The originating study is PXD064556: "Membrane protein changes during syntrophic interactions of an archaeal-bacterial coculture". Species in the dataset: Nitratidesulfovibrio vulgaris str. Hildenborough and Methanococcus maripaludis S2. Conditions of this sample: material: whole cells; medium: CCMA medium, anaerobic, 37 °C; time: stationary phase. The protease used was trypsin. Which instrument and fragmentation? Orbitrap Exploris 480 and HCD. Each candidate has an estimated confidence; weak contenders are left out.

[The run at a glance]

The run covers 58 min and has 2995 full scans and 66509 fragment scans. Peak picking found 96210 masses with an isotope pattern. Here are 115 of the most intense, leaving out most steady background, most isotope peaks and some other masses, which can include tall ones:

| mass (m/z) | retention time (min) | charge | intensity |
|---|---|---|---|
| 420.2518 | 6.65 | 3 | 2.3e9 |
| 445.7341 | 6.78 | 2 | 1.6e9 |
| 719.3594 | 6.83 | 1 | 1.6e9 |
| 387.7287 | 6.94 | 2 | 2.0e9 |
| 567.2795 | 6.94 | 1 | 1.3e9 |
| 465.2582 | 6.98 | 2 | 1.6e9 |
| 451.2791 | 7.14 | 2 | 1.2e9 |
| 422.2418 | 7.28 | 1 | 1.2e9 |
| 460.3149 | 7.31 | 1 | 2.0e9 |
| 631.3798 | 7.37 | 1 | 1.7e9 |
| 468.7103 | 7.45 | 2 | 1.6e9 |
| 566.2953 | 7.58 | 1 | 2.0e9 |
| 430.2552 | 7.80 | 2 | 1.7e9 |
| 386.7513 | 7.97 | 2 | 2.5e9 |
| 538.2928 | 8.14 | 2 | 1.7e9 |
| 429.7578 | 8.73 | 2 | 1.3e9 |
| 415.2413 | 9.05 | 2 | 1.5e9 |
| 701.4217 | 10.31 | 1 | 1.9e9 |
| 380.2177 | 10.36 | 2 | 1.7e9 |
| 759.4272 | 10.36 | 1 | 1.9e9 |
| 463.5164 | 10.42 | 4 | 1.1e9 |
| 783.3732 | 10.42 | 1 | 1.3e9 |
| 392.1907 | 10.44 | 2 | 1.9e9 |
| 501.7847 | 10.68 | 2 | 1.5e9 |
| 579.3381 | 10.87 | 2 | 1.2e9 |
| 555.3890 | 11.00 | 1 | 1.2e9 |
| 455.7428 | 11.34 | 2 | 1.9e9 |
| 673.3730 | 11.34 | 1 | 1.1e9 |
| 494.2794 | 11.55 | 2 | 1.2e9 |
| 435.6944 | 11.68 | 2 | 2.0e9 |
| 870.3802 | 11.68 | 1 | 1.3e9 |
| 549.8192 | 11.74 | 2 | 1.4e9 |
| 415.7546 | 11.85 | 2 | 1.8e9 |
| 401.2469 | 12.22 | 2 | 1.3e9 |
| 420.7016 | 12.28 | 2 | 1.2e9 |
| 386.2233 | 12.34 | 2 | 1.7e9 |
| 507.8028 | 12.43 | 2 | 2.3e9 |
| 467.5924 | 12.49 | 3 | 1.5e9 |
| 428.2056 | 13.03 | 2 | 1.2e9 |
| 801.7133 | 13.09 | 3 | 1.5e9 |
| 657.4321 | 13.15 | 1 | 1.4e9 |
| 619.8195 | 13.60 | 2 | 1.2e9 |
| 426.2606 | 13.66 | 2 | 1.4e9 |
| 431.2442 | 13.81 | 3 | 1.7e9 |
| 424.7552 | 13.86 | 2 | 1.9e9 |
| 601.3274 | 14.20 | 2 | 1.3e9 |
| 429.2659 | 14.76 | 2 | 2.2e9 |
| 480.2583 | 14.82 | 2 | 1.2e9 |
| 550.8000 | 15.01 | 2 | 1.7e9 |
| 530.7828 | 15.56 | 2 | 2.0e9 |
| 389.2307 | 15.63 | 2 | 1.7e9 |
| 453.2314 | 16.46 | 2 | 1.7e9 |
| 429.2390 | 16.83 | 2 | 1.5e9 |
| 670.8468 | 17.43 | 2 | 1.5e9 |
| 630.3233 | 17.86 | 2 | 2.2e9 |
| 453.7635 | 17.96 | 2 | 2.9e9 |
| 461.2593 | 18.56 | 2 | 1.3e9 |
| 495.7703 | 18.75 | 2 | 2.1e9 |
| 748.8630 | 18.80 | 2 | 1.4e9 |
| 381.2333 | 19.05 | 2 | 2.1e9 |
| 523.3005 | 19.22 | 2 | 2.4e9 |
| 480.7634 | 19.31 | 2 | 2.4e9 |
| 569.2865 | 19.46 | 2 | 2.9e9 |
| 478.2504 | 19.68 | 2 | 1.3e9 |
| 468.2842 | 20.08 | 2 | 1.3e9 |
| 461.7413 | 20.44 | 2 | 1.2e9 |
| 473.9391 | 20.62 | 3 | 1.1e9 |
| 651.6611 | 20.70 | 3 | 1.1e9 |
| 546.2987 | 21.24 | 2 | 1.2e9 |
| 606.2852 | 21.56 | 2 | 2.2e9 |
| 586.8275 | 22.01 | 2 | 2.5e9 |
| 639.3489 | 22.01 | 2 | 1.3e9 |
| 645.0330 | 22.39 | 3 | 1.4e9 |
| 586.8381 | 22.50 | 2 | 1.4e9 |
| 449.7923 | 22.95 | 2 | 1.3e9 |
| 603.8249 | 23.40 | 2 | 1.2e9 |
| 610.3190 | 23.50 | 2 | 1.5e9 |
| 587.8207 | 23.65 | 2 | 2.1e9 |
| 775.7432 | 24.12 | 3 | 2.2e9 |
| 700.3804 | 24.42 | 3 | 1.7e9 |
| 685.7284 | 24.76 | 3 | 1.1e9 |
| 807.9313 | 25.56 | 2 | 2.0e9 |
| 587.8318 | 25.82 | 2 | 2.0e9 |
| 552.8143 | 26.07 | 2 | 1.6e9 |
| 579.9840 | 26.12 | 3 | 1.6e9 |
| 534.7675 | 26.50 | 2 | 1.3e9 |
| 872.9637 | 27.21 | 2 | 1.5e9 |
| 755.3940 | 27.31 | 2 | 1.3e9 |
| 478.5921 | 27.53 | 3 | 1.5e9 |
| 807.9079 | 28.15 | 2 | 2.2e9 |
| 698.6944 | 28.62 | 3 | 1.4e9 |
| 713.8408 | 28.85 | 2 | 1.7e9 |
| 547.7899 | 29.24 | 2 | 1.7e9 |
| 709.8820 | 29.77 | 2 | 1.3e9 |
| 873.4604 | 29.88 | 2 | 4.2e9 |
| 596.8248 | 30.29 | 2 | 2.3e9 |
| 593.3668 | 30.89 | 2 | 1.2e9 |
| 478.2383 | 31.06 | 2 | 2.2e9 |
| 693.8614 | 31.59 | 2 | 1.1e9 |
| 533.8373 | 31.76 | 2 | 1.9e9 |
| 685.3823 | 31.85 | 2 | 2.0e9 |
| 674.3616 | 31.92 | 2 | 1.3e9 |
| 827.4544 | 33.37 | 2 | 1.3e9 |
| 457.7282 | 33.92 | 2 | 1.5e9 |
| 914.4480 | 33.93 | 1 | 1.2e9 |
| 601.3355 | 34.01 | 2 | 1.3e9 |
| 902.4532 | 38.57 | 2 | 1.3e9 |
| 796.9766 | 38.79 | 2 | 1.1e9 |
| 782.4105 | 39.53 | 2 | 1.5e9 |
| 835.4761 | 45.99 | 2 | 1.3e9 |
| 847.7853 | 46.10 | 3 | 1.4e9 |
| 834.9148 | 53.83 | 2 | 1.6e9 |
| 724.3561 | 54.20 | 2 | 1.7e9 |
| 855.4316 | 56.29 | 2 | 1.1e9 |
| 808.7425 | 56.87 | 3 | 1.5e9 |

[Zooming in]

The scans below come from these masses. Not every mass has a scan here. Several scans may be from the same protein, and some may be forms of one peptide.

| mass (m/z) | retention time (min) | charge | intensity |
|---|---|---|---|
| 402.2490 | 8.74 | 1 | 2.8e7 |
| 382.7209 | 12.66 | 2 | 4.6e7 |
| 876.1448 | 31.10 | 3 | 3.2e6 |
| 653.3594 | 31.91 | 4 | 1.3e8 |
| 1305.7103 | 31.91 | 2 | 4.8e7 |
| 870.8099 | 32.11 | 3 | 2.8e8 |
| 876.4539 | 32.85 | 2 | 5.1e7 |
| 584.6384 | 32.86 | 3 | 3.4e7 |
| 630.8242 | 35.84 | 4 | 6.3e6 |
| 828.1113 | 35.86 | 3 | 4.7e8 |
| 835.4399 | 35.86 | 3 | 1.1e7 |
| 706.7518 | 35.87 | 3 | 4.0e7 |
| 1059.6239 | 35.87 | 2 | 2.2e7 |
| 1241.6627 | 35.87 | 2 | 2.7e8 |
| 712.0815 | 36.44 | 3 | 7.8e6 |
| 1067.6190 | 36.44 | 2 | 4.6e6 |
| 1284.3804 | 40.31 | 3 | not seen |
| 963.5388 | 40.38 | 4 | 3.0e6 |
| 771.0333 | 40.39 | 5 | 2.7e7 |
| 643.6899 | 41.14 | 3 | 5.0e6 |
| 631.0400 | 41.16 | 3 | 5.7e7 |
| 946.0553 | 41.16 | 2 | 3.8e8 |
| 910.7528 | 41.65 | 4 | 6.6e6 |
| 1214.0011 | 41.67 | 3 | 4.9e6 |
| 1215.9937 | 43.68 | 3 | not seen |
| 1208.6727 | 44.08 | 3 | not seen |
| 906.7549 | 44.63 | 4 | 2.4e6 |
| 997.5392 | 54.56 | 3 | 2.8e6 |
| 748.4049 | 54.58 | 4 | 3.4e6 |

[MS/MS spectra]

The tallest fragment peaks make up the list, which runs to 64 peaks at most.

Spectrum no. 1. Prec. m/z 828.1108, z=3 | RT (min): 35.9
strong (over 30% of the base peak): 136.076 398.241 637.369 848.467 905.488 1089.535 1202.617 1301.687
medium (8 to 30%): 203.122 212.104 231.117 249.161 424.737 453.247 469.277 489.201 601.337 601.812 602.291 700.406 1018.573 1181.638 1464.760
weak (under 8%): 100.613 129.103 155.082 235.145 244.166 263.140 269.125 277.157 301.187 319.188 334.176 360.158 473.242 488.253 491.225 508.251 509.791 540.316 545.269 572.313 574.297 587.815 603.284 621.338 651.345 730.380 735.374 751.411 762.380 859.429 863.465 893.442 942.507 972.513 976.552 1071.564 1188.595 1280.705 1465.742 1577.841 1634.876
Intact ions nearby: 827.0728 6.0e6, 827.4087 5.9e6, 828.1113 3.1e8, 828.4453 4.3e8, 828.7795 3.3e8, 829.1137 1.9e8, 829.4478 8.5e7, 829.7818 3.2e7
Top candidate: MVEEIKPDFIVYIGPNPAAPGPK (0.99)
Source protein: F420-dependent methylenetetrahydromethanopterin dehydrogenase (mtd, Q6M099, Methanococcus maripaludis)
Fragment matches: 244.17 y2, 301.19 y3, 398.24 y4, 469.28 y5, 235.15 y5^2, 540.32 y6, 637.37 y7, 319.19 y7^2, 751.41 y8, 848.47 y9, 424.74 y9^2, 905.49 y10, 453.25 y10^2, 1018.57 y11, 509.79 y11^2, 1181.64 y12, 1280.71 y13, 231.12 b2, 360.16 b3, 489.20 b4, 602.29 b5, 730.38 b6, 1089.54 b9, 545.27 b9^2, 1202.62 b10, 601.81 b10^2, 1301.69 b11, 651.35 b11^2, 1464.76 b12, 1577.84 b13, 129.10 y1-H2O, 203.12 a2, 574.30 a5, 155.08 int GP, 212.10 int PN, 249.16 int YI-CO, 263.14 int VY, 269.13 int GPN, 277.16 int YI, 334.18 int YIG, 473.24 int PDFI, 488.25 int KPDF, 572.31 int PDFIV, 735.37 int PDFIVY, 136.08 imm. Y

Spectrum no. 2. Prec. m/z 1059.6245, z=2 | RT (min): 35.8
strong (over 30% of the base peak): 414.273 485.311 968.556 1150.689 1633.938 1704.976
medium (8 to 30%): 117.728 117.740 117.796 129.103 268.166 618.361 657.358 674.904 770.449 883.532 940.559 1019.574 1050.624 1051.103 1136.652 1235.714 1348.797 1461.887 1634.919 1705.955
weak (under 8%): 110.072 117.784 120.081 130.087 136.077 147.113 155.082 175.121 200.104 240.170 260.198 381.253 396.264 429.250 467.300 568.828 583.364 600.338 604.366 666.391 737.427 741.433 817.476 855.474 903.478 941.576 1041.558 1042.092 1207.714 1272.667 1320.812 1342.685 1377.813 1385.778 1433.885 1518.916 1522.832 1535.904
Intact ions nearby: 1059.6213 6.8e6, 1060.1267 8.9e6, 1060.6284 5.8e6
Top candidate: AREILSAGGIPAVIIGDAPGIK (0.99)
Source protein: F420-dependent methylenetetrahydromethanopterin dehydrogenase (mtd, Q6M099, Methanococcus maripaludis)
Fragment matches: 147.11 y1, 260.20 y2, 414.27 y4, 485.31 y5, 600.34 y6, 657.36 y7, 770.45 y8, 883.53 y9, 1150.69 y12, 1320.81 y14, 1377.81 y15, 1535.90 y17, 583.36 b5, 741.43 b7, 855.47 b9, 968.56 b10, 1136.65 b12, 568.83 b12^2, 1235.71 b13, 618.36 b13^2, 1348.80 b14, 674.90 b14^2, 1461.89 b15, 1518.92 b16, 1633.94 b17, 817.48 b17^2, 1704.98 b18, 129.10 y1-H2O, 130.09 y1-NH3, 396.26 y4-H2O, 666.39 b14-NH3^2, 940.56 a10, 1207.71 a13, 1433.89 a15, 1050.62 precursor-H2O^2, 1051.10 precursor-NH3^2, 155.08 int PG, 268.17 int GIP, 381.25 int IPAV

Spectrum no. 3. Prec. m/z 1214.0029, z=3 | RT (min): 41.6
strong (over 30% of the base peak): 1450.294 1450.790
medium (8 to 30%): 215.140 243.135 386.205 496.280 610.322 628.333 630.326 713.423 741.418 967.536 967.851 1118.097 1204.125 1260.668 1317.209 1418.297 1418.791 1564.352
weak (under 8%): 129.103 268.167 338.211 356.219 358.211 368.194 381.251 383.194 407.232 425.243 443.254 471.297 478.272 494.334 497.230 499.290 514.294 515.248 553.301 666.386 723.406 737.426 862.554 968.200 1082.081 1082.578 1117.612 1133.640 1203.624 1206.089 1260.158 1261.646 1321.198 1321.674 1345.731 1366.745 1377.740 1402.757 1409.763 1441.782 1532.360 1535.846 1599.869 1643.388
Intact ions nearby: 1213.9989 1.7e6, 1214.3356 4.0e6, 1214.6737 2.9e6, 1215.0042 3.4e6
Top candidate: EILSAGGIPAVIIGDAPGIKDKDAM(+15.99)AEEGLGYVLIK (0.90)
Source protein: F420-dependent methylenetetrahydromethanopterin dehydrogenase (mtd, Q6M099, Methanococcus maripaludis)
Fragment matches: 862.55 y8, 1409.76 y13, 1082.08 y20^2, 1117.61 y21^2, 1203.62 y23^2, 1260.16 y24^2, 1450.29 y28^2, 243.14 b2, 356.22 b3, 443.25 b4, 514.29 b5, 628.33 b7, 741.42 b8, 1260.67 b26^2, 129.10 y1-H2O, 1321.67 y12-NH3, 1418.30 y28-CH4SO^2, 1441.78 y28-NH3^2, 338.21 b3-H2O, 425.24 b4-H2O, 496.28 b5-H2O, 553.30 b6-H2O, 610.32 b7-H2O, 723.41 b8-H2O, 215.14 a2, 713.42 a8, 268.17 int GIP, 381.25 int IPAV, 494.33 int PAVII, 1082.58 y20^2 isotope, 1204.13 y23^2 isotope, 1418.79 y28-CH4SO^2 isotope, 1450.79 y28^2 isotope

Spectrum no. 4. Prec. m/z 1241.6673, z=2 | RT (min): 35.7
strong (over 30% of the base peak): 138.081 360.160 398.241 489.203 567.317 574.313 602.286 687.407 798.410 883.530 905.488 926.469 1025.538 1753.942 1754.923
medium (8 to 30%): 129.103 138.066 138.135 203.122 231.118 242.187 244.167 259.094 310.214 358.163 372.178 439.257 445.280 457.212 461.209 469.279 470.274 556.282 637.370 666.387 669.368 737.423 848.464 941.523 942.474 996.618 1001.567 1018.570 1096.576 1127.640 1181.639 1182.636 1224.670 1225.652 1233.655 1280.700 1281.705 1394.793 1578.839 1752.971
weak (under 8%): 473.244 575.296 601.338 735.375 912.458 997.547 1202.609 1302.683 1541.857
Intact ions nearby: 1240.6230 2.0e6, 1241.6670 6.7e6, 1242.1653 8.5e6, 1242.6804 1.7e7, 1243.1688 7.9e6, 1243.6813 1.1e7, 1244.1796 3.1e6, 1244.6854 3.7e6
The same neutral mass as scan 1, in a different charge state and at about the same time. Shared peaks include that scan's y4, y5, y7, y9, y10, y11, y12 and y13.
Top candidate: MVEEIKPDFIVYIGPNPAAPGPK (0.99)
Source protein: F420-dependent methylenetetrahydromethanopterin dehydrogenase (mtd, Q6M099, Methanococcus maripaludis)
Fragment matches: 244.17 y2, 398.24 y4, 469.28 y5, 637.37 y7, 848.46 y9, 905.49 y10, 1018.57 y11, 1181.64 y12, 1280.70 y13, 231.12 b2, 360.16 b3, 489.20 b4, 602.29 b5, 942.47 b8, 1202.61 b10, 129.10 y1-H2O, 203.12 a2, 461.21 a4, 358.16 int VEE, 372.18 int EEI, 473.24 int PDFI, 735.38 int PDFIVY, 1182.64 y12 isotope, 1281.71 y13 isotope

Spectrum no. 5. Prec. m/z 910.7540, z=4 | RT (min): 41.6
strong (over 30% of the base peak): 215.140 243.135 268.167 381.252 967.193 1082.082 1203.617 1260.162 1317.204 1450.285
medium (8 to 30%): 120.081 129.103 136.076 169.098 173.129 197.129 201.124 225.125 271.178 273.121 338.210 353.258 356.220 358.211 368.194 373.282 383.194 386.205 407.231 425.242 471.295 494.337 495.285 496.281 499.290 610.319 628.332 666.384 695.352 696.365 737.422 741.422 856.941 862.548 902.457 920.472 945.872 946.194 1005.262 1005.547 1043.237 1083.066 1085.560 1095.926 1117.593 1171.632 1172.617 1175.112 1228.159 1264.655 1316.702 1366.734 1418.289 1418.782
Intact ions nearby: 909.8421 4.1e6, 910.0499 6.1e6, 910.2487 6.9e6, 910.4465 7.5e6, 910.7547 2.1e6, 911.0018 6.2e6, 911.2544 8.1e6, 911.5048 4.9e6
The same neutral mass as scan 3, in a different charge state and at about the same time. Shared peaks include scan 3's b7, b8, y8, y20^2, y21^2, y23^2, y24^2 and y28^2.
Top candidate: EILSAGGIPAVIIGDAPGIKDKDAM(+15.99)AEEGLGYVLIK (0.90)
Source protein: F420-dependent methylenetetrahydromethanopterin dehydrogenase (mtd, Q6M099, Methanococcus maripaludis)
Fragment matches: 373.28 y3, 862.55 y8, 1082.08 y20^2, 1117.59 y21^2, 1175.11 y22^2, 1203.62 y23^2, 1260.16 y24^2, 1316.70 y25^2, 1450.29 y28^2, 967.19 y28^3, 243.14 b2, 356.22 b3, 628.33 b7, 741.42 b8, 129.10 y1-H2O, 696.37 y13-H2O^2, 1228.16 y24-CH4SO^2, 1418.29 y28-CH4SO^2, 225.13 b2-H2O, 338.21 b3-H2O, 425.24 b4-H2O, 496.28 b5-H2O, 610.32 b7-H2O, 215.14 a2, 169.10 int PA, 173.13 int LS-CO, 201.12 int LS, 268.17 int GIP, 273.12 int SAGG, 381.25 int IPAV, 494.34 int PAVII, 136.08 imm. Y, 1317.20 y25^2 isotope, 1418.78 y28-CH4SO^2 isotope

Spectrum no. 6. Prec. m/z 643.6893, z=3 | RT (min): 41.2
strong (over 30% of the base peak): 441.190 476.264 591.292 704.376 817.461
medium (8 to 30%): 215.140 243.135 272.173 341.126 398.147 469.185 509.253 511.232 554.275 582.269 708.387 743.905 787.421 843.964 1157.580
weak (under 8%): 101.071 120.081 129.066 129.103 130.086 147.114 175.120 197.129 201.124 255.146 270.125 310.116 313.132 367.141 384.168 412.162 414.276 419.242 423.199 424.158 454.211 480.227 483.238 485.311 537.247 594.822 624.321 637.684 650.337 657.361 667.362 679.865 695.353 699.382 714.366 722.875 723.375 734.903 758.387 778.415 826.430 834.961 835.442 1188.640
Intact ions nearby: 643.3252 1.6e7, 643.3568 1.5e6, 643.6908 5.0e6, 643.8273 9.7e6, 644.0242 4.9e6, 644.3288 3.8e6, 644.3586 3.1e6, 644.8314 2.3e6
Top candidate: EILSAGGIPAVIIGDAPGIK + a calcium ion in place of two protons (+37.947 Da) (site open) (0.40)
Source protein: F420-dependent methylenetetrahydromethanopterin dehydrogenase (mtd, Q6M099, Methanococcus maripaludis), if the peptide is right
Fragment matches: 147.11 y1, 414.28 y4, 485.31 y5, 1188.64 y12, 594.82 y12^2, 708.39 y15^2, 743.91 y16^2, 787.42 y17^2, 843.96 y18^2, 243.14 b2, 129.10 y1-H2O, 130.09 y1-NH3, 699.38 y15-H2O^2, 734.90 y16-H2O^2, 778.42 y17-H2O^2, 834.96 y18-H2O^2, 835.44 y18-NH3^2, 215.14 a2, 637.68 precursor-H2O^3

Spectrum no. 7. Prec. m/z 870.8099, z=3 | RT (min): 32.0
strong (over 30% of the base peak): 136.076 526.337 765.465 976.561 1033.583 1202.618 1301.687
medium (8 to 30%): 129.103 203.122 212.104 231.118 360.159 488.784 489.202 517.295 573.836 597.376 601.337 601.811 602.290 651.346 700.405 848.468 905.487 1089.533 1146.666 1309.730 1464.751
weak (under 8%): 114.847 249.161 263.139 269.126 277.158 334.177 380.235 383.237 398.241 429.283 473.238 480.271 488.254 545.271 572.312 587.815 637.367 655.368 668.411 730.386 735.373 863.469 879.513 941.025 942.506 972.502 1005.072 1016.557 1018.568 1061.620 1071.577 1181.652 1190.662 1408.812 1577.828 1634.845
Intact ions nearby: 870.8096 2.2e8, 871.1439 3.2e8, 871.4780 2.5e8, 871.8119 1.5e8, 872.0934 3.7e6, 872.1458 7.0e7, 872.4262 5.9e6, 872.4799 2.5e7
Against scan 4, this peptide measures about 128.09 Da heavier. Recurring here: that scan's b2, b3, b4, b5 and b10. Shifted by that mass: that scan's y4 to 526.34 (y5 here), y5 to 597.38 (y6 here), y7 to 765.47 (y8 here), y9 to 976.56 (y10 here), y10 to 1033.58 (y11 here).
Top candidate: MVEEIKPDFIVYIGPNPAAPGPKK (0.99)
Source protein: F420-dependent methylenetetrahydromethanopterin dehydrogenase (mtd, Q6M099, Methanococcus maripaludis)
Fragment matches: 429.28 y4, 526.34 y5, 597.38 y6, 668.41 y7, 765.47 y8, 383.24 y8^2, 879.51 y9, 976.56 y10, 488.78 y10^2, 1033.58 y11, 517.30 y11^2, 1146.67 y12, 573.84 y12^2, 1309.73 y13, 655.37 y13^2, 1408.81 y14, 941.03 y18^2, 1005.07 y19^2, 1061.62 y20^2, 1190.66 y22^2, 231.12 b2, 360.16 b3, 489.20 b4, 602.29 b5, 730.39 b6, 1089.53 b9, 545.27 b9^2, 1202.62 b10, 601.81 b10^2, 1301.69 b11, 651.35 b11^2, 1464.75 b12, 1577.83 b13, 1634.85 b14, 129.10 y1-H2O, 480.27 y10-NH3^2, 1016.56 y11-NH3, 1181.65 y22-H2O^2, 203.12 a2, 212.10 int PN, 249.16 int YI-CO, 263.14 int VY, 269.13 int GPN, 277.16 int YI, 334.18 int YIG, 473.24 int PDFI, 488.25 int KPDF, 572.31 int PDFIV, 735.37 int PDFIVY, 136.08 imm. Y

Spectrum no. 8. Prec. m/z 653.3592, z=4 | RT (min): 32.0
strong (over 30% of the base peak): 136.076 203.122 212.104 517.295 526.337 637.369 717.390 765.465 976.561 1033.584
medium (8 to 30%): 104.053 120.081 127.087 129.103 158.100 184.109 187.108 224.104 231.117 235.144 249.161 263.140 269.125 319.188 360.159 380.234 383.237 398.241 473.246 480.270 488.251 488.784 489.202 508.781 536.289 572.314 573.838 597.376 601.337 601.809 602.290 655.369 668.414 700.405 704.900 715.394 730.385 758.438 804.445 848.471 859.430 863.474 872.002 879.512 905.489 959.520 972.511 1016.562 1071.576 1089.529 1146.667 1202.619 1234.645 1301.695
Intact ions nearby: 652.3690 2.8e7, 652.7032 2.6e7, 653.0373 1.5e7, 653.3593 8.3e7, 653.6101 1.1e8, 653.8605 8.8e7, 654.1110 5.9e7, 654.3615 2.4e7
Same neutral mass as scan 7, in a different charge state and at about the same time. The peaks in common include scan 7's y9, y10, y10^2, y11, y11^2, y12, y12^2 and y13^2.
Top candidate: MVEEIKPDFIVYIGPNPAAPGPKK (0.99)
Source protein: F420-dependent methylenetetrahydromethanopterin dehydrogenase (mtd, Q6M099, Methanococcus maripaludis)
Fragment matches: 526.34 y5, 597.38 y6, 668.41 y7, 765.47 y8, 383.24 y8^2, 879.51 y9, 976.56 y10, 488.78 y10^2, 1033.58 y11, 517.30 y11^2, 1146.67 y12, 573.84 y12^2, 655.37 y13^2, 704.90 y14^2, 231.12 b2, 360.16 b3, 489.20 b4, 602.29 b5, 730.39 b6, 1089.53 b9, 1202.62 b10, 601.81 b10^2, 1301.70 b11, 129.10 y1-H2O, 480.27 y10-NH3^2, 1016.56 y11-NH3, 508.78 y11-NH3^2, 203.12 a2, 184.11 int PN-CO, 212.10 int PN, 235.14 int VY-CO, 263.14 int VY, 269.13 int GPN, 380.23 int PGPK, 488.25 int KPDF, 572.31 int PDFIV, 104.05 imm. M, 120.08 imm. F, 136.08 imm. Y

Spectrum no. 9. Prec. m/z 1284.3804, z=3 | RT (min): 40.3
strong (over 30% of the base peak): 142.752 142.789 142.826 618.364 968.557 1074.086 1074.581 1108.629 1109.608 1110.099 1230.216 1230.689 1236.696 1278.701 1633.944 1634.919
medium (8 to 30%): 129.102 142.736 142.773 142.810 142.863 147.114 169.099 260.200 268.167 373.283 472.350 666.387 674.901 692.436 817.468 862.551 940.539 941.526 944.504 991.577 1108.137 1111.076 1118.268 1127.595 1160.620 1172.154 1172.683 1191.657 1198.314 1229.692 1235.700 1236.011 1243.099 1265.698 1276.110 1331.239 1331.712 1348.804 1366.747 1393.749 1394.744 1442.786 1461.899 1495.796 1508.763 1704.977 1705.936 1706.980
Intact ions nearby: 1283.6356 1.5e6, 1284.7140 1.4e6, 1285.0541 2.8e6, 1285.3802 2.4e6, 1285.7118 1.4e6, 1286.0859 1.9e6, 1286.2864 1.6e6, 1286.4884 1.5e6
Compared with scan 2, the neutral mass is about 1732.88 Da heavier. The peaks in common include that scan's b14, b14^2, b15, b17, b17^2, b18, y1 and y2.
Top candidate: AREILSAGGIPAVIIGDAPGIKDKDAMAEEGLGYVLIK (0.90)
Source protein: F420-dependent methylenetetrahydromethanopterin dehydrogenase (mtd, Q6M099, Methanococcus maripaludis)
Fragment matches: 147.11 y1, 260.20 y2, 373.28 y3, 472.35 y4, 692.44 y6, 862.55 y8, 991.58 y9, 1191.66 y11, 1393.75 y13, 1508.76 y14, 1074.09 y20^2, 1109.61 y21^2, 1634.92 y33^2, 968.56 b10, 1235.70 b13, 618.36 b13^2, 1348.80 b14, 674.90 b14^2, 1461.90 b15, 1633.94 b17, 817.47 b17^2, 1704.98 b18, 1108.14 b23^2, 1172.15 b24^2, 1229.69 b25^2, 129.10 y1-H2O, 666.39 b14-NH3^2, 1278.70 precursor-NH3^3, 268.17 int GIP, 1074.58 y20^2 isotope, 1108.63 b23^2 isotope, 1236.70 b13 isotope, 1394.74 y13 isotope

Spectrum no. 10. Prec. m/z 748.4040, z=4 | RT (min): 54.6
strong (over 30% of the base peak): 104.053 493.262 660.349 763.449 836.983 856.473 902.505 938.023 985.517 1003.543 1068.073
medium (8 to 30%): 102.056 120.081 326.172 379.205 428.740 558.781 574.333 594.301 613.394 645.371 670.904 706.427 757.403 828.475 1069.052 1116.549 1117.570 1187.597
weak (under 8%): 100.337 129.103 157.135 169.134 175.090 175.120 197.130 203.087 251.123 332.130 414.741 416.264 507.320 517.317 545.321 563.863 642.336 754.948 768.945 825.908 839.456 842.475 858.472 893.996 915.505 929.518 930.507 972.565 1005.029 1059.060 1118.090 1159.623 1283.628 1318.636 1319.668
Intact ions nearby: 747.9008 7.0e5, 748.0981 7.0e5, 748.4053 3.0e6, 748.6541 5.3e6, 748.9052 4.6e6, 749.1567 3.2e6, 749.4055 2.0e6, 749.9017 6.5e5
Top candidate: RQFLDPVEMAMFNADVIRVLAGTGALR (0.99)
Source protein: F420-dependent methylenetetrahydromethanopterin dehydrogenase (mtd, Q6M099, Methanococcus maripaludis)
Fragment matches: 175.12 y1, 416.26 y4, 517.32 y5, 574.33 y6, 645.37 y7, 507.32 y10^2, 563.86 y11^2, 613.39 y12^2, 670.90 y13^2, 706.43 y14^2, 763.45 y15^2, 836.98 y16^2, 902.51 y17^2, 938.02 y18^2, 1003.54 y19^2, 1068.07 y20^2, 545.32 b4, 660.35 b5, 757.40 b6, 379.21 b6^2, 856.47 b7, 428.74 b7^2, 985.52 b8, 493.26 b8^2, 1116.55 b9, 558.78 b9^2, 1187.60 b10, 594.30 b10^2, 1318.64 b11, 828.48 y16-NH3^2, 894.00 y17-NH3^2, 929.52 y18-NH3^2, 1059.06 y20-H2O^2, 642.34 b5-H2O, 169.13 int PV-CO, 175.09 int MA-CO, 197.13 int PV, 203.09 int MA, 326.17 int LDP, 332.13 int EMA, 102.06 imm. E, 104.05 imm. M, 120.08 imm. F

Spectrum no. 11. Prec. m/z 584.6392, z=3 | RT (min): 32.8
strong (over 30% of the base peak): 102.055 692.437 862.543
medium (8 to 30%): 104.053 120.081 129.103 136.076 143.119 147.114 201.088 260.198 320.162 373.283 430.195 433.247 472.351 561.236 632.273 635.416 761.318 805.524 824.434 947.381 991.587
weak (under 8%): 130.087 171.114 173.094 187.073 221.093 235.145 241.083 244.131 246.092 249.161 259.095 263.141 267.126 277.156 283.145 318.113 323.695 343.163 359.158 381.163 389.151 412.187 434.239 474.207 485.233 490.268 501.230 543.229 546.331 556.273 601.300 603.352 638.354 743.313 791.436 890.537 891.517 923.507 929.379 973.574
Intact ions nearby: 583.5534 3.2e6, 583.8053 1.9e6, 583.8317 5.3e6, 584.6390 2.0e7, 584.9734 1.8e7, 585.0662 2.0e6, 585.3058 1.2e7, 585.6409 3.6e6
Against scan 9, this peptide measures about 2099.22 Da lighter. The peaks in common include that scan's y1, y2, y3, y4, y6, y8 and y9.
Top candidate: DKDAMAEEGLGYVLIK (0.99)
Source protein: F420-dependent methylenetetrahydromethanopterin dehydrogenase (mtd, Q6M099, Methanococcus maripaludis)
Fragment matches: 147.11 y1, 260.20 y2, 373.28 y3, 472.35 y4, 635.42 y5, 692.44 y6, 805.52 y7, 862.54 y8, 991.59 y9, 244.13 b2, 359.16 b3, 430.20 b4, 561.24 b5, 632.27 b6, 761.32 b7, 381.16 b7^2, 947.38 b9, 129.10 y1-H2O, 130.09 y1-NH3, 973.57 y9-H2O, 412.19 b4-H2O, 543.23 b5-H2O, 743.31 b7-H2O, 929.38 b9-H2O, 143.12 int GL-CO, 171.11 int GL, 173.09 int AE-CO, 187.07 int DA, 201.09 int AE, 221.09 int GY, 235.15 int YV-CO, 241.08 int EE-H2O, 259.10 int EE, 263.14 int YV, 318.11 int DAM, 320.16 int GYV, 389.15 int DAMA, 433.25 int LGYV, 102.06 imm. E, 104.05 imm. M, 136.08 imm. Y

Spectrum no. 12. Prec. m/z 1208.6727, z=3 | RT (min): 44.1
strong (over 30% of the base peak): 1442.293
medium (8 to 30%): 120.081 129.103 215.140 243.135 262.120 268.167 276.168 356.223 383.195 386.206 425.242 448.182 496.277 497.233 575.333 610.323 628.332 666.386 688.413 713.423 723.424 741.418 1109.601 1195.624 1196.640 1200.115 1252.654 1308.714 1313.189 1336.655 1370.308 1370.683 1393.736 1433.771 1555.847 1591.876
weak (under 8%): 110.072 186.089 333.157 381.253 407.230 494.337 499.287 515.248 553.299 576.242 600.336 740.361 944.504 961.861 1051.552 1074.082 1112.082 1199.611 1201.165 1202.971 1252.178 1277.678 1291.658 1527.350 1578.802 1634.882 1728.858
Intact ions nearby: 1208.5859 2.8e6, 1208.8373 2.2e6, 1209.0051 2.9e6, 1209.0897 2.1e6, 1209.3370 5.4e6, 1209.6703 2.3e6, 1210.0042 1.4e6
Relative to scan 3, the neutral mass is about 15.99 Da lighter. The peaks in common include that scan's b2, b3, b7 and b8. Moved by the same mass, divided by the ion's charge: that scan's y20^2 to 1074.08, y21^2 to 1109.60, y23^2 to 1195.62, y24^2 to 1252.18, y28^2 to 1442.29.
Top candidate: EILSAGGIPAVIIGDAPGIKDKDAMAEEGLGYVLIK (0.90)
Source protein: F420-dependent methylenetetrahydromethanopterin dehydrogenase (mtd, Q6M099, Methanococcus maripaludis)
Fragment matches: 1393.74 y13, 1074.08 y20^2, 1109.60 y21^2, 1195.62 y23^2, 1252.18 y24^2, 1308.71 y25^2, 1442.29 y28^2, 1527.35 y30^2, 1555.85 y31^2, 1634.88 y33^2, 243.14 b2, 356.22 b3, 628.33 b7, 741.42 b8, 129.10 y1-H2O, 1433.77 y28-NH3^2, 425.24 b4-H2O, 496.28 b5-H2O, 553.30 b6-H2O, 610.32 b7-H2O, 215.14 a2, 600.34 a7, 713.42 a8, 1202.97 precursor-NH3^3, 186.09 int AGG, 268.17 int GIP, 381.25 int IPAV, 494.34 int PAVII

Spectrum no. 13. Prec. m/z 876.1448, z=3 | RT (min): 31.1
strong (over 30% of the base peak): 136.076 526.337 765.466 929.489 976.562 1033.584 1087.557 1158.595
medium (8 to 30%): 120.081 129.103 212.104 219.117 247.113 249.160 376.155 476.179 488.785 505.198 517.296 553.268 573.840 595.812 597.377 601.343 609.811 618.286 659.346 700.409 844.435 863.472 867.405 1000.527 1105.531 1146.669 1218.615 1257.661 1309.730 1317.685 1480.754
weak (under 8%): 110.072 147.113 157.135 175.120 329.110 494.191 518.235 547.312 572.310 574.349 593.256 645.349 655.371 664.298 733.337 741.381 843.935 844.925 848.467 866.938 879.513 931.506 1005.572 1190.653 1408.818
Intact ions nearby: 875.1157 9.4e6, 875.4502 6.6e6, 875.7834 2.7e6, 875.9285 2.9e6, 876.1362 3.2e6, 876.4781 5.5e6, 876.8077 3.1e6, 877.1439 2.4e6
Compared with scan 7, the neutral mass is about 16.00 Da heavier. Shared peaks include scan 7's y10^2, y11, y11^2, y12, y12^2, y13, y13^2 and y22^2. Moved by the same mass, divided by the ion's charge: scan 7's b3 to 376.16, b4 to 505.20, b5 to 618.29, b9 to 1105.53, b9^2 to 553.27.
Top candidate: M(+15.99)VEEIKPDFIVYIGPNPAAPGPKK (0.99)
Source protein: F420-dependent methylenetetrahydromethanopterin dehydrogenase (mtd, Q6M099, Methanococcus maripaludis)
Fragment matches: 147.11 y1, 526.34 y5, 597.38 y6, 765.47 y8, 879.51 y9, 976.56 y10, 488.79 y10^2, 1033.58 y11, 517.30 y11^2, 1146.67 y12, 573.84 y12^2, 1309.73 y13, 655.37 y13^2, 1190.65 y22^2, 247.11 b2, 376.16 b3, 505.20 b4, 618.29 b5, 1105.53 b9, 553.27 b9^2, 1218.62 b10, 609.81 b10^2, 1317.69 b11, 659.35 b11^2, 1480.75 b12, 129.10 y1-H2O, 219.12 a2, 212.10 int PN, 572.31 int PDFIV, 120.08 imm. F, 136.08 imm. Y

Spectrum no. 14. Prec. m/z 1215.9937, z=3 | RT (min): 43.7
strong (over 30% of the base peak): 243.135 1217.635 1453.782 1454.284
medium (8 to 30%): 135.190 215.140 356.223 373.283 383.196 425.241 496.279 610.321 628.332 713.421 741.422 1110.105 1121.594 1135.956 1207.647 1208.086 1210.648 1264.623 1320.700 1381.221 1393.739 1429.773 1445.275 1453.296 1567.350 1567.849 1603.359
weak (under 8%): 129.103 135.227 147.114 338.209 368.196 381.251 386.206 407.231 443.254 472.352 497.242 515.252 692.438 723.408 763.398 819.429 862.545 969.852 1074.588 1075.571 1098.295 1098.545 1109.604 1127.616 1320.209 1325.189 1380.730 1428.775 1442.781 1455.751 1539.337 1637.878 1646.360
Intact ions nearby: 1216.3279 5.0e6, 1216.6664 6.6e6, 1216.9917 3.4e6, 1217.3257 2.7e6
Top candidate: EILSAGGIPAVIIGDAPGIKDKDAMAEEGLGYVLIK + a sodium ion in place of a proton (+21.982 Da) (site open) (0.40)
Source protein: F420-dependent methylenetetrahydromethanopterin dehydrogenase (mtd, Q6M099, Methanococcus maripaludis), if the peptide is right
Fragment matches: 147.11 y1, 373.28 y3, 472.35 y4, 692.44 y6, 862.55 y8, 1393.74 y13, 1109.60 y21^2, 1453.30 y28^2, 243.14 b2, 356.22 b3, 443.25 b4, 628.33 b7, 741.42 b8, 1428.78 b15, 129.10 y1-H2O, 338.21 b3-H2O, 425.24 b4-H2O, 496.28 b5-H2O, 610.32 b7-H2O, 723.41 b8-H2O, 215.14 a2, 713.42 a8, 381.25 int IPAV, 1110.11 y21^2 isotope, 1429.77 b15 isotope

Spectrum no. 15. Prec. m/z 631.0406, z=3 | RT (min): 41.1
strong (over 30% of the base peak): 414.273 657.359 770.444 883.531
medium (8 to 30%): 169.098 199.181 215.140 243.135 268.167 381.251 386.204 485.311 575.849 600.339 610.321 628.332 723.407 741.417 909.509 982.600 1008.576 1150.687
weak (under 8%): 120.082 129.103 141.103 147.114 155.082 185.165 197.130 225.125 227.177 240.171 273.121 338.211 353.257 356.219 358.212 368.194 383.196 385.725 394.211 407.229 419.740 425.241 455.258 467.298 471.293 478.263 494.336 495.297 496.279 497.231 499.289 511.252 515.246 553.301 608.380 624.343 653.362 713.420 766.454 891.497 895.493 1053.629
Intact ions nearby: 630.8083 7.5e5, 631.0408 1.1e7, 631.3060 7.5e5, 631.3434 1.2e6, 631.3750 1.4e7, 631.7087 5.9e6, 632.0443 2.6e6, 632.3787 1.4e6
Against scan 2, this peptide measures about 227.13 Da lighter. Shared peaks include that scan's y1, y4, y5, y6, y7, y8, y9 and y12. Shifted by that mass: that scan's b9 to 628.33 (b7 here), b10 to 741.42 (b8 here), b12 to 909.51 (b10 here), b13 to 1008.58 (b11 here).
Top candidate: EILSAGGIPAVIIGDAPGIK (0.99)
Source protein: F420-dependent methylenetetrahydromethanopterin dehydrogenase (mtd, Q6M099, Methanococcus maripaludis)
Fragment matches: 147.11 y1, 414.27 y4, 485.31 y5, 600.34 y6, 657.36 y7, 770.44 y8, 385.73 y8^2, 883.53 y9, 982.60 y10, 1053.63 y11, 1150.69 y12, 575.85 y12^2, 243.14 b2, 356.22 b3, 628.33 b7, 741.42 b8, 909.51 b10, 1008.58 b11, 129.10 y1-H2O, 225.13 b2-H2O, 338.21 b3-H2O, 425.24 b4-H2O, 496.28 b5-H2O, 553.30 b6-H2O, 610.32 b7-H2O, 723.41 b8-H2O, 891.50 b10-H2O, 215.14 a2, 713.42 a8, 141.10 int PA-CO, 155.08 int PG, 169.10 int PA, 199.18 int IL-CO, 227.18 int IL, 268.17 int GIP, 273.12 int SAGG, 381.25 int IPAV, 494.34 int PAVII

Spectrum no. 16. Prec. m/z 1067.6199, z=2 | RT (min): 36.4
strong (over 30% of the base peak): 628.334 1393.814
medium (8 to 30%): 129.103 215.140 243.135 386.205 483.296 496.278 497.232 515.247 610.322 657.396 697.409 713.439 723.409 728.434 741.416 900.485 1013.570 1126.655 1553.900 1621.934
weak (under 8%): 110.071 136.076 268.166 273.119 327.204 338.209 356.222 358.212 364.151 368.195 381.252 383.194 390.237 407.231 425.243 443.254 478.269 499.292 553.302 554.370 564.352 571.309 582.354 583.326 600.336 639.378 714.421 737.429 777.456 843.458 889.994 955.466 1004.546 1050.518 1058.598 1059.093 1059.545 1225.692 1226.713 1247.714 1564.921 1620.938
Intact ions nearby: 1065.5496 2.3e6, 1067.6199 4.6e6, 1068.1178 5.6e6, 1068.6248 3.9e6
Against scan 15, this peptide measures about 243.13 Da heavier. Shared peaks include scan 15's b2, b3, b7 and b8. Moved by the same mass: that scan's y1 to 390.24 (y3 here), y4 to 657.40 (y6 here), y5 to 728.43 (y7 here), y6 to 843.46 (y8 here), y7 to 900.49 (y9 here).
Top candidate: EILSAGGIPAVIIGDAPGIKDK (0.99)
Source protein: F420-dependent methylenetetrahydromethanopterin dehydrogenase (mtd, Q6M099, Methanococcus maripaludis)
Fragment matches: 390.24 y3, 657.40 y6, 728.43 y7, 843.46 y8, 900.49 y9, 1013.57 y10, 1126.66 y11, 1393.81 y14, 697.41 y14^2, 1620.94 y17, 243.14 b2, 356.22 b3, 443.25 b4, 571.31 b6, 628.33 b7, 741.42 b8, 129.10 y1-H2O, 639.38 y6-H2O, 338.21 b3-H2O, 425.24 b4-H2O, 496.28 b5-H2O, 553.30 b6-H2O, 610.32 b7-H2O, 723.41 b8-H2O, 215.14 a2, 600.34 a7, 1058.60 precursor-H2O^2, 1059.09 precursor-NH3^2, 268.17 int GIP, 273.12 int SAGG, 381.25 int IPAV, 1621.93 y17 isotope

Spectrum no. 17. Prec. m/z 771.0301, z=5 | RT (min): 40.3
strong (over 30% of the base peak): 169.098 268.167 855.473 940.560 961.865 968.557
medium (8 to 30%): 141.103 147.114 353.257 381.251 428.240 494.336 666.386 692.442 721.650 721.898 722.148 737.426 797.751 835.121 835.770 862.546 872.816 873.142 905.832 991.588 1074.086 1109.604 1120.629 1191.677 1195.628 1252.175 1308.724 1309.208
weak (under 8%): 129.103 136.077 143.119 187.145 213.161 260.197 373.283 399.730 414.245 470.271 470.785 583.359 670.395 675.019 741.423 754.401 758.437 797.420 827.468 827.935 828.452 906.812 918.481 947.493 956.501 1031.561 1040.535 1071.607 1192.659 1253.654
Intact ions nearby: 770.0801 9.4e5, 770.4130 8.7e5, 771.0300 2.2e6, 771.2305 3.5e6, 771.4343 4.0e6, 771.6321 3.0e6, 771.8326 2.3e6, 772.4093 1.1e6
Same neutral mass as scan 9, at another charge and at about the same time. Recurring here: scan 9's y2, y3, y6, y8, y9, y11, y20^2 and y21^2.
Top candidate: AREILSAGGIPAVIIGDAPGIKDKDAMAEEGLGYVLIK (0.99)
Source protein: F420-dependent methylenetetrahydromethanopterin dehydrogenase (mtd, Q6M099, Methanococcus maripaludis)
Fragment matches: 147.11 y1, 260.20 y2, 373.28 y3, 187.15 y3^2, 692.44 y6, 862.55 y8, 991.59 y9, 1120.63 y10, 1191.68 y11, 1074.09 y20^2, 1109.60 y21^2, 1195.63 y23^2, 797.42 y23^3, 1252.18 y24^2, 835.12 y24^3, 1308.72 y25^2, 872.82 y25^3, 905.83 y26^3, 961.87 y28^3, 470.27 b4, 583.36 b5, 670.40 b6, 741.42 b7, 399.73 b8^2, 855.47 b9, 428.24 b9^2, 968.56 b10, 129.10 y1-H2O, 666.39 b14-NH3^2, 940.56 a10, 141.10 int PA-CO, 169.10 int PA, 213.16 int VI, 268.17 int GIP, 381.25 int IPAV, 494.34 int PAVII, 136.08 imm. Y, 797.75 y23^3 isotope

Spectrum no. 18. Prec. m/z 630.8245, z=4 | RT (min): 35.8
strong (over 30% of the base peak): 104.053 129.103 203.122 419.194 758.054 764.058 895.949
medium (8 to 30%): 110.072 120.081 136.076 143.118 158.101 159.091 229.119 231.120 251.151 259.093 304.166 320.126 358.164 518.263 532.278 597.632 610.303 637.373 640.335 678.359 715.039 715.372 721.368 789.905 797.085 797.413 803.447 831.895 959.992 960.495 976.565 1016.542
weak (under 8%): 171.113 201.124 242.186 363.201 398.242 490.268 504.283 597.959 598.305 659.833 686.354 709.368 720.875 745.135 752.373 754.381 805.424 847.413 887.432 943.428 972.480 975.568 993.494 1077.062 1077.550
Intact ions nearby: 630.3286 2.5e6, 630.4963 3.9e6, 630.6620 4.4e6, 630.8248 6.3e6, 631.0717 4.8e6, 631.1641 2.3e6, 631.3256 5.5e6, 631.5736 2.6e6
Top candidate: no confident match

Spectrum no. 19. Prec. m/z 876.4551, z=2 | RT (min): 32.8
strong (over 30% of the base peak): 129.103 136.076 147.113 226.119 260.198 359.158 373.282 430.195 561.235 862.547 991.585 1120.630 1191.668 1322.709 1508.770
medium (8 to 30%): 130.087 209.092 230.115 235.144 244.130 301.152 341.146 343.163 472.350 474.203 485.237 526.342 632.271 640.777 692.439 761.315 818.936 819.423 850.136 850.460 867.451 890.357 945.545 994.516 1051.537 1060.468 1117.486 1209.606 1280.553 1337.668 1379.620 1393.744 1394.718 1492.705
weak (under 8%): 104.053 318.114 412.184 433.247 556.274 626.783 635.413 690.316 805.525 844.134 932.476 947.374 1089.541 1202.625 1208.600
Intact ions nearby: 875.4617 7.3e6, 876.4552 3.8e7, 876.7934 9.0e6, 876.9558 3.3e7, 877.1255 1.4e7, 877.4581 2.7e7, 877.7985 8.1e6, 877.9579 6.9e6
Same neutral mass as scan 11, at another charge and at about the same time. Recurring here: that scan's y2, y3, y4, y5, y6, y7, y8 and y9.
Top candidate: DKDAMAEEGLGYVLIK (0.99)
Source protein: F420-dependent methylenetetrahydromethanopterin dehydrogenase (mtd, Q6M099, Methanococcus maripaludis)
Fragment matches: 147.11 y1, 260.20 y2, 373.28 y3, 472.35 y4, 635.41 y5, 692.44 y6, 805.53 y7, 862.55 y8, 991.59 y9, 1120.63 y10, 1191.67 y11, 1322.71 y12, 1393.74 y13, 1508.77 y14, 818.94 y15^2, 244.13 b2, 359.16 b3, 430.20 b4, 561.24 b5, 632.27 b6, 761.32 b7, 890.36 b8, 947.37 b9, 1060.47 b10, 1117.49 b11, 1280.55 b12, 640.78 b12^2, 1379.62 b13, 690.32 b13^2, 1492.71 b14, 129.10 y1-H2O, 130.09 y1-NH3, 226.12 b2-H2O, 341.15 b3-H2O, 412.18 b4-H2O, 867.45 precursor-H2O^2, 318.11 int DAM, 433.25 int LGYV, 104.05 imm. M, 136.08 imm. Y

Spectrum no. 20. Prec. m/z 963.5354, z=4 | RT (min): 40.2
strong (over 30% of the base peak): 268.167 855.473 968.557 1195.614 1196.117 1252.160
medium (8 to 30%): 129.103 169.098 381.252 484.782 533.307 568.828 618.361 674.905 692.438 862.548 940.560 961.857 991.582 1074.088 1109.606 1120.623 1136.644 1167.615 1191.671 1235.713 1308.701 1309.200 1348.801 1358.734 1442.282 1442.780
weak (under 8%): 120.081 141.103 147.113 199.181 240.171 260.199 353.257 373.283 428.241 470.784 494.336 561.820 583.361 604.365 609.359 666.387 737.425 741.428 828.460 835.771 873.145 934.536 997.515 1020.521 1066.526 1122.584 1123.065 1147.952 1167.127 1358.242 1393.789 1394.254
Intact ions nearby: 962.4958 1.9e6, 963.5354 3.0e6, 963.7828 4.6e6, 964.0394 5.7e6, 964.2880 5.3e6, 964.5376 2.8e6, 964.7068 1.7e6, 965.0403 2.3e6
The same neutral mass as scan 17, at another charge and at about the same time. The peaks in common include that scan's y10, y11, y20^2, y21^2, y23^2, y24^2, y25^2 and y28^3.
Top candidate: AREILSAGGIPAVIIGDAPGIKDKDAMAEEGLGYVLIK (0.99)
Source protein: F420-dependent methylenetetrahydromethanopterin dehydrogenase (mtd, Q6M099, Methanococcus maripaludis)
Fragment matches: 147.11 y1, 260.20 y2, 373.28 y3, 692.44 y6, 862.55 y8, 991.58 y9, 1120.62 y10, 1191.67 y11, 1074.09 y20^2, 1109.61 y21^2, 1167.13 y22^2, 1195.61 y23^2, 1252.16 y24^2, 1308.70 y25^2, 1358.24 y26^2, 1442.28 y28^2, 961.86 y28^3, 583.36 b5, 741.43 b7, 855.47 b9, 428.24 b9^2, 968.56 b10, 484.78 b10^2, 533.31 b11^2, 1136.64 b12, 568.83 b12^2, 1235.71 b13, 618.36 b13^2, 1348.80 b14, 674.91 b14^2, 129.10 y1-H2O, 609.36 b13-H2O^2, 666.39 b14-NH3^2, 940.56 a10, 141.10 int PA-CO, 169.10 int PA, 268.17 int GIP, 381.25 int IPAV, 494.34 int PAVII, 1196.12 y23^2 isotope, 1309.20 y25^2 isotope, 1358.73 y26^2 isotope, 1442.78 y28^2 isotope

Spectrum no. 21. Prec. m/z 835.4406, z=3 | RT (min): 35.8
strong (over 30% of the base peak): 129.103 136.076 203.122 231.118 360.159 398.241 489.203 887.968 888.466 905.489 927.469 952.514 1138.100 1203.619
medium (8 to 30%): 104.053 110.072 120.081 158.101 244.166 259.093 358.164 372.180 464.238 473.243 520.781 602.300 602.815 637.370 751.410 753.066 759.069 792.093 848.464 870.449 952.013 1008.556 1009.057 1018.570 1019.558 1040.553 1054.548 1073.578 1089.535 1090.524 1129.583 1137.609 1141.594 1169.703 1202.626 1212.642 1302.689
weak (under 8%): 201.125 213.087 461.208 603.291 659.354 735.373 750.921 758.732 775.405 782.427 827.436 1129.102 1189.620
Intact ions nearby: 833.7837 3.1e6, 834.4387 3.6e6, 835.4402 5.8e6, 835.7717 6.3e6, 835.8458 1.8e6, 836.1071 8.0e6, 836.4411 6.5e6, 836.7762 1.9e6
Top candidate: unknown

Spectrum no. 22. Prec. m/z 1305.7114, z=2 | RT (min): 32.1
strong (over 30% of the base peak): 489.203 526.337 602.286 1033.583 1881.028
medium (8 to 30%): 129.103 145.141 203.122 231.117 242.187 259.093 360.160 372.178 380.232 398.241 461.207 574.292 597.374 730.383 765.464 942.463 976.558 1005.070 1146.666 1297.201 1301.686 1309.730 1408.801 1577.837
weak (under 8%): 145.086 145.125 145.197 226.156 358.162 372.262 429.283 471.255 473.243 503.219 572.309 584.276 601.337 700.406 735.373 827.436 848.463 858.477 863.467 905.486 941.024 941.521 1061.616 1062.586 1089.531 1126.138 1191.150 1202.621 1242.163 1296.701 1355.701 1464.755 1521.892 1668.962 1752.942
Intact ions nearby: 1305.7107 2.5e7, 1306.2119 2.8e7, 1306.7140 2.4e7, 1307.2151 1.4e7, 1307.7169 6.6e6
Same neutral mass as scan 7, at another charge and at about the same time. Shared peaks include scan 7's y10, y11, y12, y13, y14, y18^2, y19^2 and y20^2.
Top candidate: MVEEIKPDFIVYIGPNPAAPGPKK (0.99)
Source protein: F420-dependent methylenetetrahydromethanopterin dehydrogenase (mtd, Q6M099, Methanococcus maripaludis)
Fragment matches: 372.26 y3, 429.28 y4, 526.34 y5, 597.37 y6, 765.46 y8, 976.56 y10, 1033.58 y11, 1146.67 y12, 1309.73 y13, 1408.80 y14, 1521.89 y15, 1668.96 y16, 1881.03 y18, 941.02 y18^2, 1005.07 y19^2, 1061.62 y20^2, 1126.14 y21^2, 231.12 b2, 360.16 b3, 489.20 b4, 602.29 b5, 730.38 b6, 827.44 b7, 942.46 b8, 1089.53 b9, 1202.62 b10, 1301.69 b11, 1464.76 b12, 1577.84 b13, 129.10 y1-H2O, 584.28 b5-H2O, 203.12 a2, 461.21 a4, 574.29 a5, 1296.70 precursor-H2O^2, 1297.20 precursor-NH3^2, 226.16 int KP, 242.19 int IK, 259.09 int EE, 358.16 int VEE, 372.18 int EEI, 380.23 int PGPK, 473.24 int PDFI, 572.31 int PDFIV, 735.37 int PDFIVY, 941.52 y18^2 isotope

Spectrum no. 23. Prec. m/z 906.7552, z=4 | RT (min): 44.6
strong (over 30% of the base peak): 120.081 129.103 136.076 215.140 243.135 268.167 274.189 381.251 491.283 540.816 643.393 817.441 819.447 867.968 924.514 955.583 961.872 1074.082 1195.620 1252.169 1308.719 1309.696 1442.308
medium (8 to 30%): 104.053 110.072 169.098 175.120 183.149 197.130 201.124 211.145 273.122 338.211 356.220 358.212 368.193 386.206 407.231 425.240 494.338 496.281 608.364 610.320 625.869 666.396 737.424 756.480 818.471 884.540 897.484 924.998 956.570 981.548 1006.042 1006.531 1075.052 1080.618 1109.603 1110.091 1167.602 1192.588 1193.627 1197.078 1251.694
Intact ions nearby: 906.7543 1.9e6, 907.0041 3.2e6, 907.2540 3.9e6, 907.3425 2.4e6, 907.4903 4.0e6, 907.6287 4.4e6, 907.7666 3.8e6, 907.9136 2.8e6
The same neutral mass as scan 12, at another charge. Shared peaks include that scan's b2, b3, y20^2, y21^2, y23^2, y24^2, y25^2 and y28^2.
Top candidate: EILSAGGIPAVIIGDAPGIKDKDAMAEEGLGYVLIK (0.60)
Source protein: F420-dependent methylenetetrahydromethanopterin dehydrogenase (mtd, Q6M099, Methanococcus maripaludis), if the peptide is right
Fragment matches: 1074.08 y20^2, 1109.60 y21^2, 1195.62 y23^2, 1252.17 y24^2, 1308.72 y25^2, 1442.31 y28^2, 961.87 y28^3, 243.14 b2, 356.22 b3, 129.10 y1-H2O, 338.21 b3-H2O, 425.24 b4-H2O, 496.28 b5-H2O, 610.32 b7-H2O, 215.14 a2, 268.17 int GIP, 273.12 int SAGG, 381.25 int IPAV, 494.34 int PAVII, 104.05 imm. M, 136.08 imm. Y

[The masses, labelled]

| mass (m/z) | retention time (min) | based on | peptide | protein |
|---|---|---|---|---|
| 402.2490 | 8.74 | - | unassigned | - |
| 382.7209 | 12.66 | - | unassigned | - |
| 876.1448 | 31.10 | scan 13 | M(+15.99)VEEIKPDFIVYIGPNPAAPGPKK | mtd |
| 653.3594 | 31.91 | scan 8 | MVEEIKPDFIVYIGPNPAAPGPKK | mtd |
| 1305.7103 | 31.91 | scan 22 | MVEEIKPDFIVYIGPNPAAPGPKK | mtd |
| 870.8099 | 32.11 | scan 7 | MVEEIKPDFIVYIGPNPAAPGPKK | mtd |
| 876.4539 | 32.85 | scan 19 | DKDAMAEEGLGYVLIK | mtd |
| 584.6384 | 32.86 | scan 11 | DKDAMAEEGLGYVLIK | mtd |
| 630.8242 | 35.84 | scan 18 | unassigned | - |
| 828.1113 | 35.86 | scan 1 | MVEEIKPDFIVYIGPNPAAPGPK | mtd |
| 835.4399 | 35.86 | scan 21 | unassigned | - |
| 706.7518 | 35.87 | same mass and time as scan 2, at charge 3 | AREILSAGGIPAVIIGDAPGIK | mtd |
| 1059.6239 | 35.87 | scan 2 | AREILSAGGIPAVIIGDAPGIK | mtd |
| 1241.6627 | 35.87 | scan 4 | MVEEIKPDFIVYIGPNPAAPGPK | mtd |
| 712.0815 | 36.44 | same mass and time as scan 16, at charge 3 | EILSAGGIPAVIIGDAPGIKDK | mtd |
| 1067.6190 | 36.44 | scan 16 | EILSAGGIPAVIIGDAPGIKDK | mtd |
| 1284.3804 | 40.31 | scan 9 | AREILSAGGIPAVIIGDAPGIKDKDAMAEEGLGYVLIK | mtd |
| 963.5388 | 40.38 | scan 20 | AREILSAGGIPAVIIGDAPGIKDKDAMAEEGLGYVLIK | mtd |
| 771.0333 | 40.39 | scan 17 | AREILSAGGIPAVIIGDAPGIKDKDAMAEEGLGYVLIK | mtd |
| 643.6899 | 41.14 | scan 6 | EILSAGGIPAVIIGDAPGIK + a calcium ion in place of two protons (+37.947 Da) (site open) (only a guess) | mtd, if the peptide is right |
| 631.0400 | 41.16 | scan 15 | EILSAGGIPAVIIGDAPGIK | mtd |
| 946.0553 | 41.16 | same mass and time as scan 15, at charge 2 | EILSAGGIPAVIIGDAPGIK | mtd |
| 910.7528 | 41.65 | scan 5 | EILSAGGIPAVIIGDAPGIKDKDAM(+15.99)AEEGLGYVLIK | mtd |
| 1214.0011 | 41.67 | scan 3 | EILSAGGIPAVIIGDAPGIKDKDAM(+15.99)AEEGLGYVLIK | mtd |
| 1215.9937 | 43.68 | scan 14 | EILSAGGIPAVIIGDAPGIKDKDAMAEEGLGYVLIK, carrying a sodium ion in place of a proton (+21.982 Da) at an undetermined site (only a guess) | mtd, if the peptide is right |
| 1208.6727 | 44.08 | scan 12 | EILSAGGIPAVIIGDAPGIKDKDAMAEEGLGYVLIK | mtd |
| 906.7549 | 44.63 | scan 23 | EILSAGGIPAVIIGDAPGIKDKDAMAEEGLGYVLIK (uncertain) | mtd, if the peptide is right |
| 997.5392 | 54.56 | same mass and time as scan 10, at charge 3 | RQFLDPVEMAMFNADVIRVLAGTGALR | mtd |
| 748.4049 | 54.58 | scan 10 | RQFLDPVEMAMFNADVIRVLAGTGALR | mtd |

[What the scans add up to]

- Scans 1, 2, 3, 4, 5, 7, 8, 9, 10, 11, 12, 13, 15, 16, 17, 19, 20 and 22: 9 peptides of F420-dependent methylenetetrahydromethanopterin dehydrogenase (mtd, Q6M099, Methanococcus maripaludis). These scans cover residues 55-116 and 125-151 of its 277 residues. Scans 6, 14 and 23 may belong here too.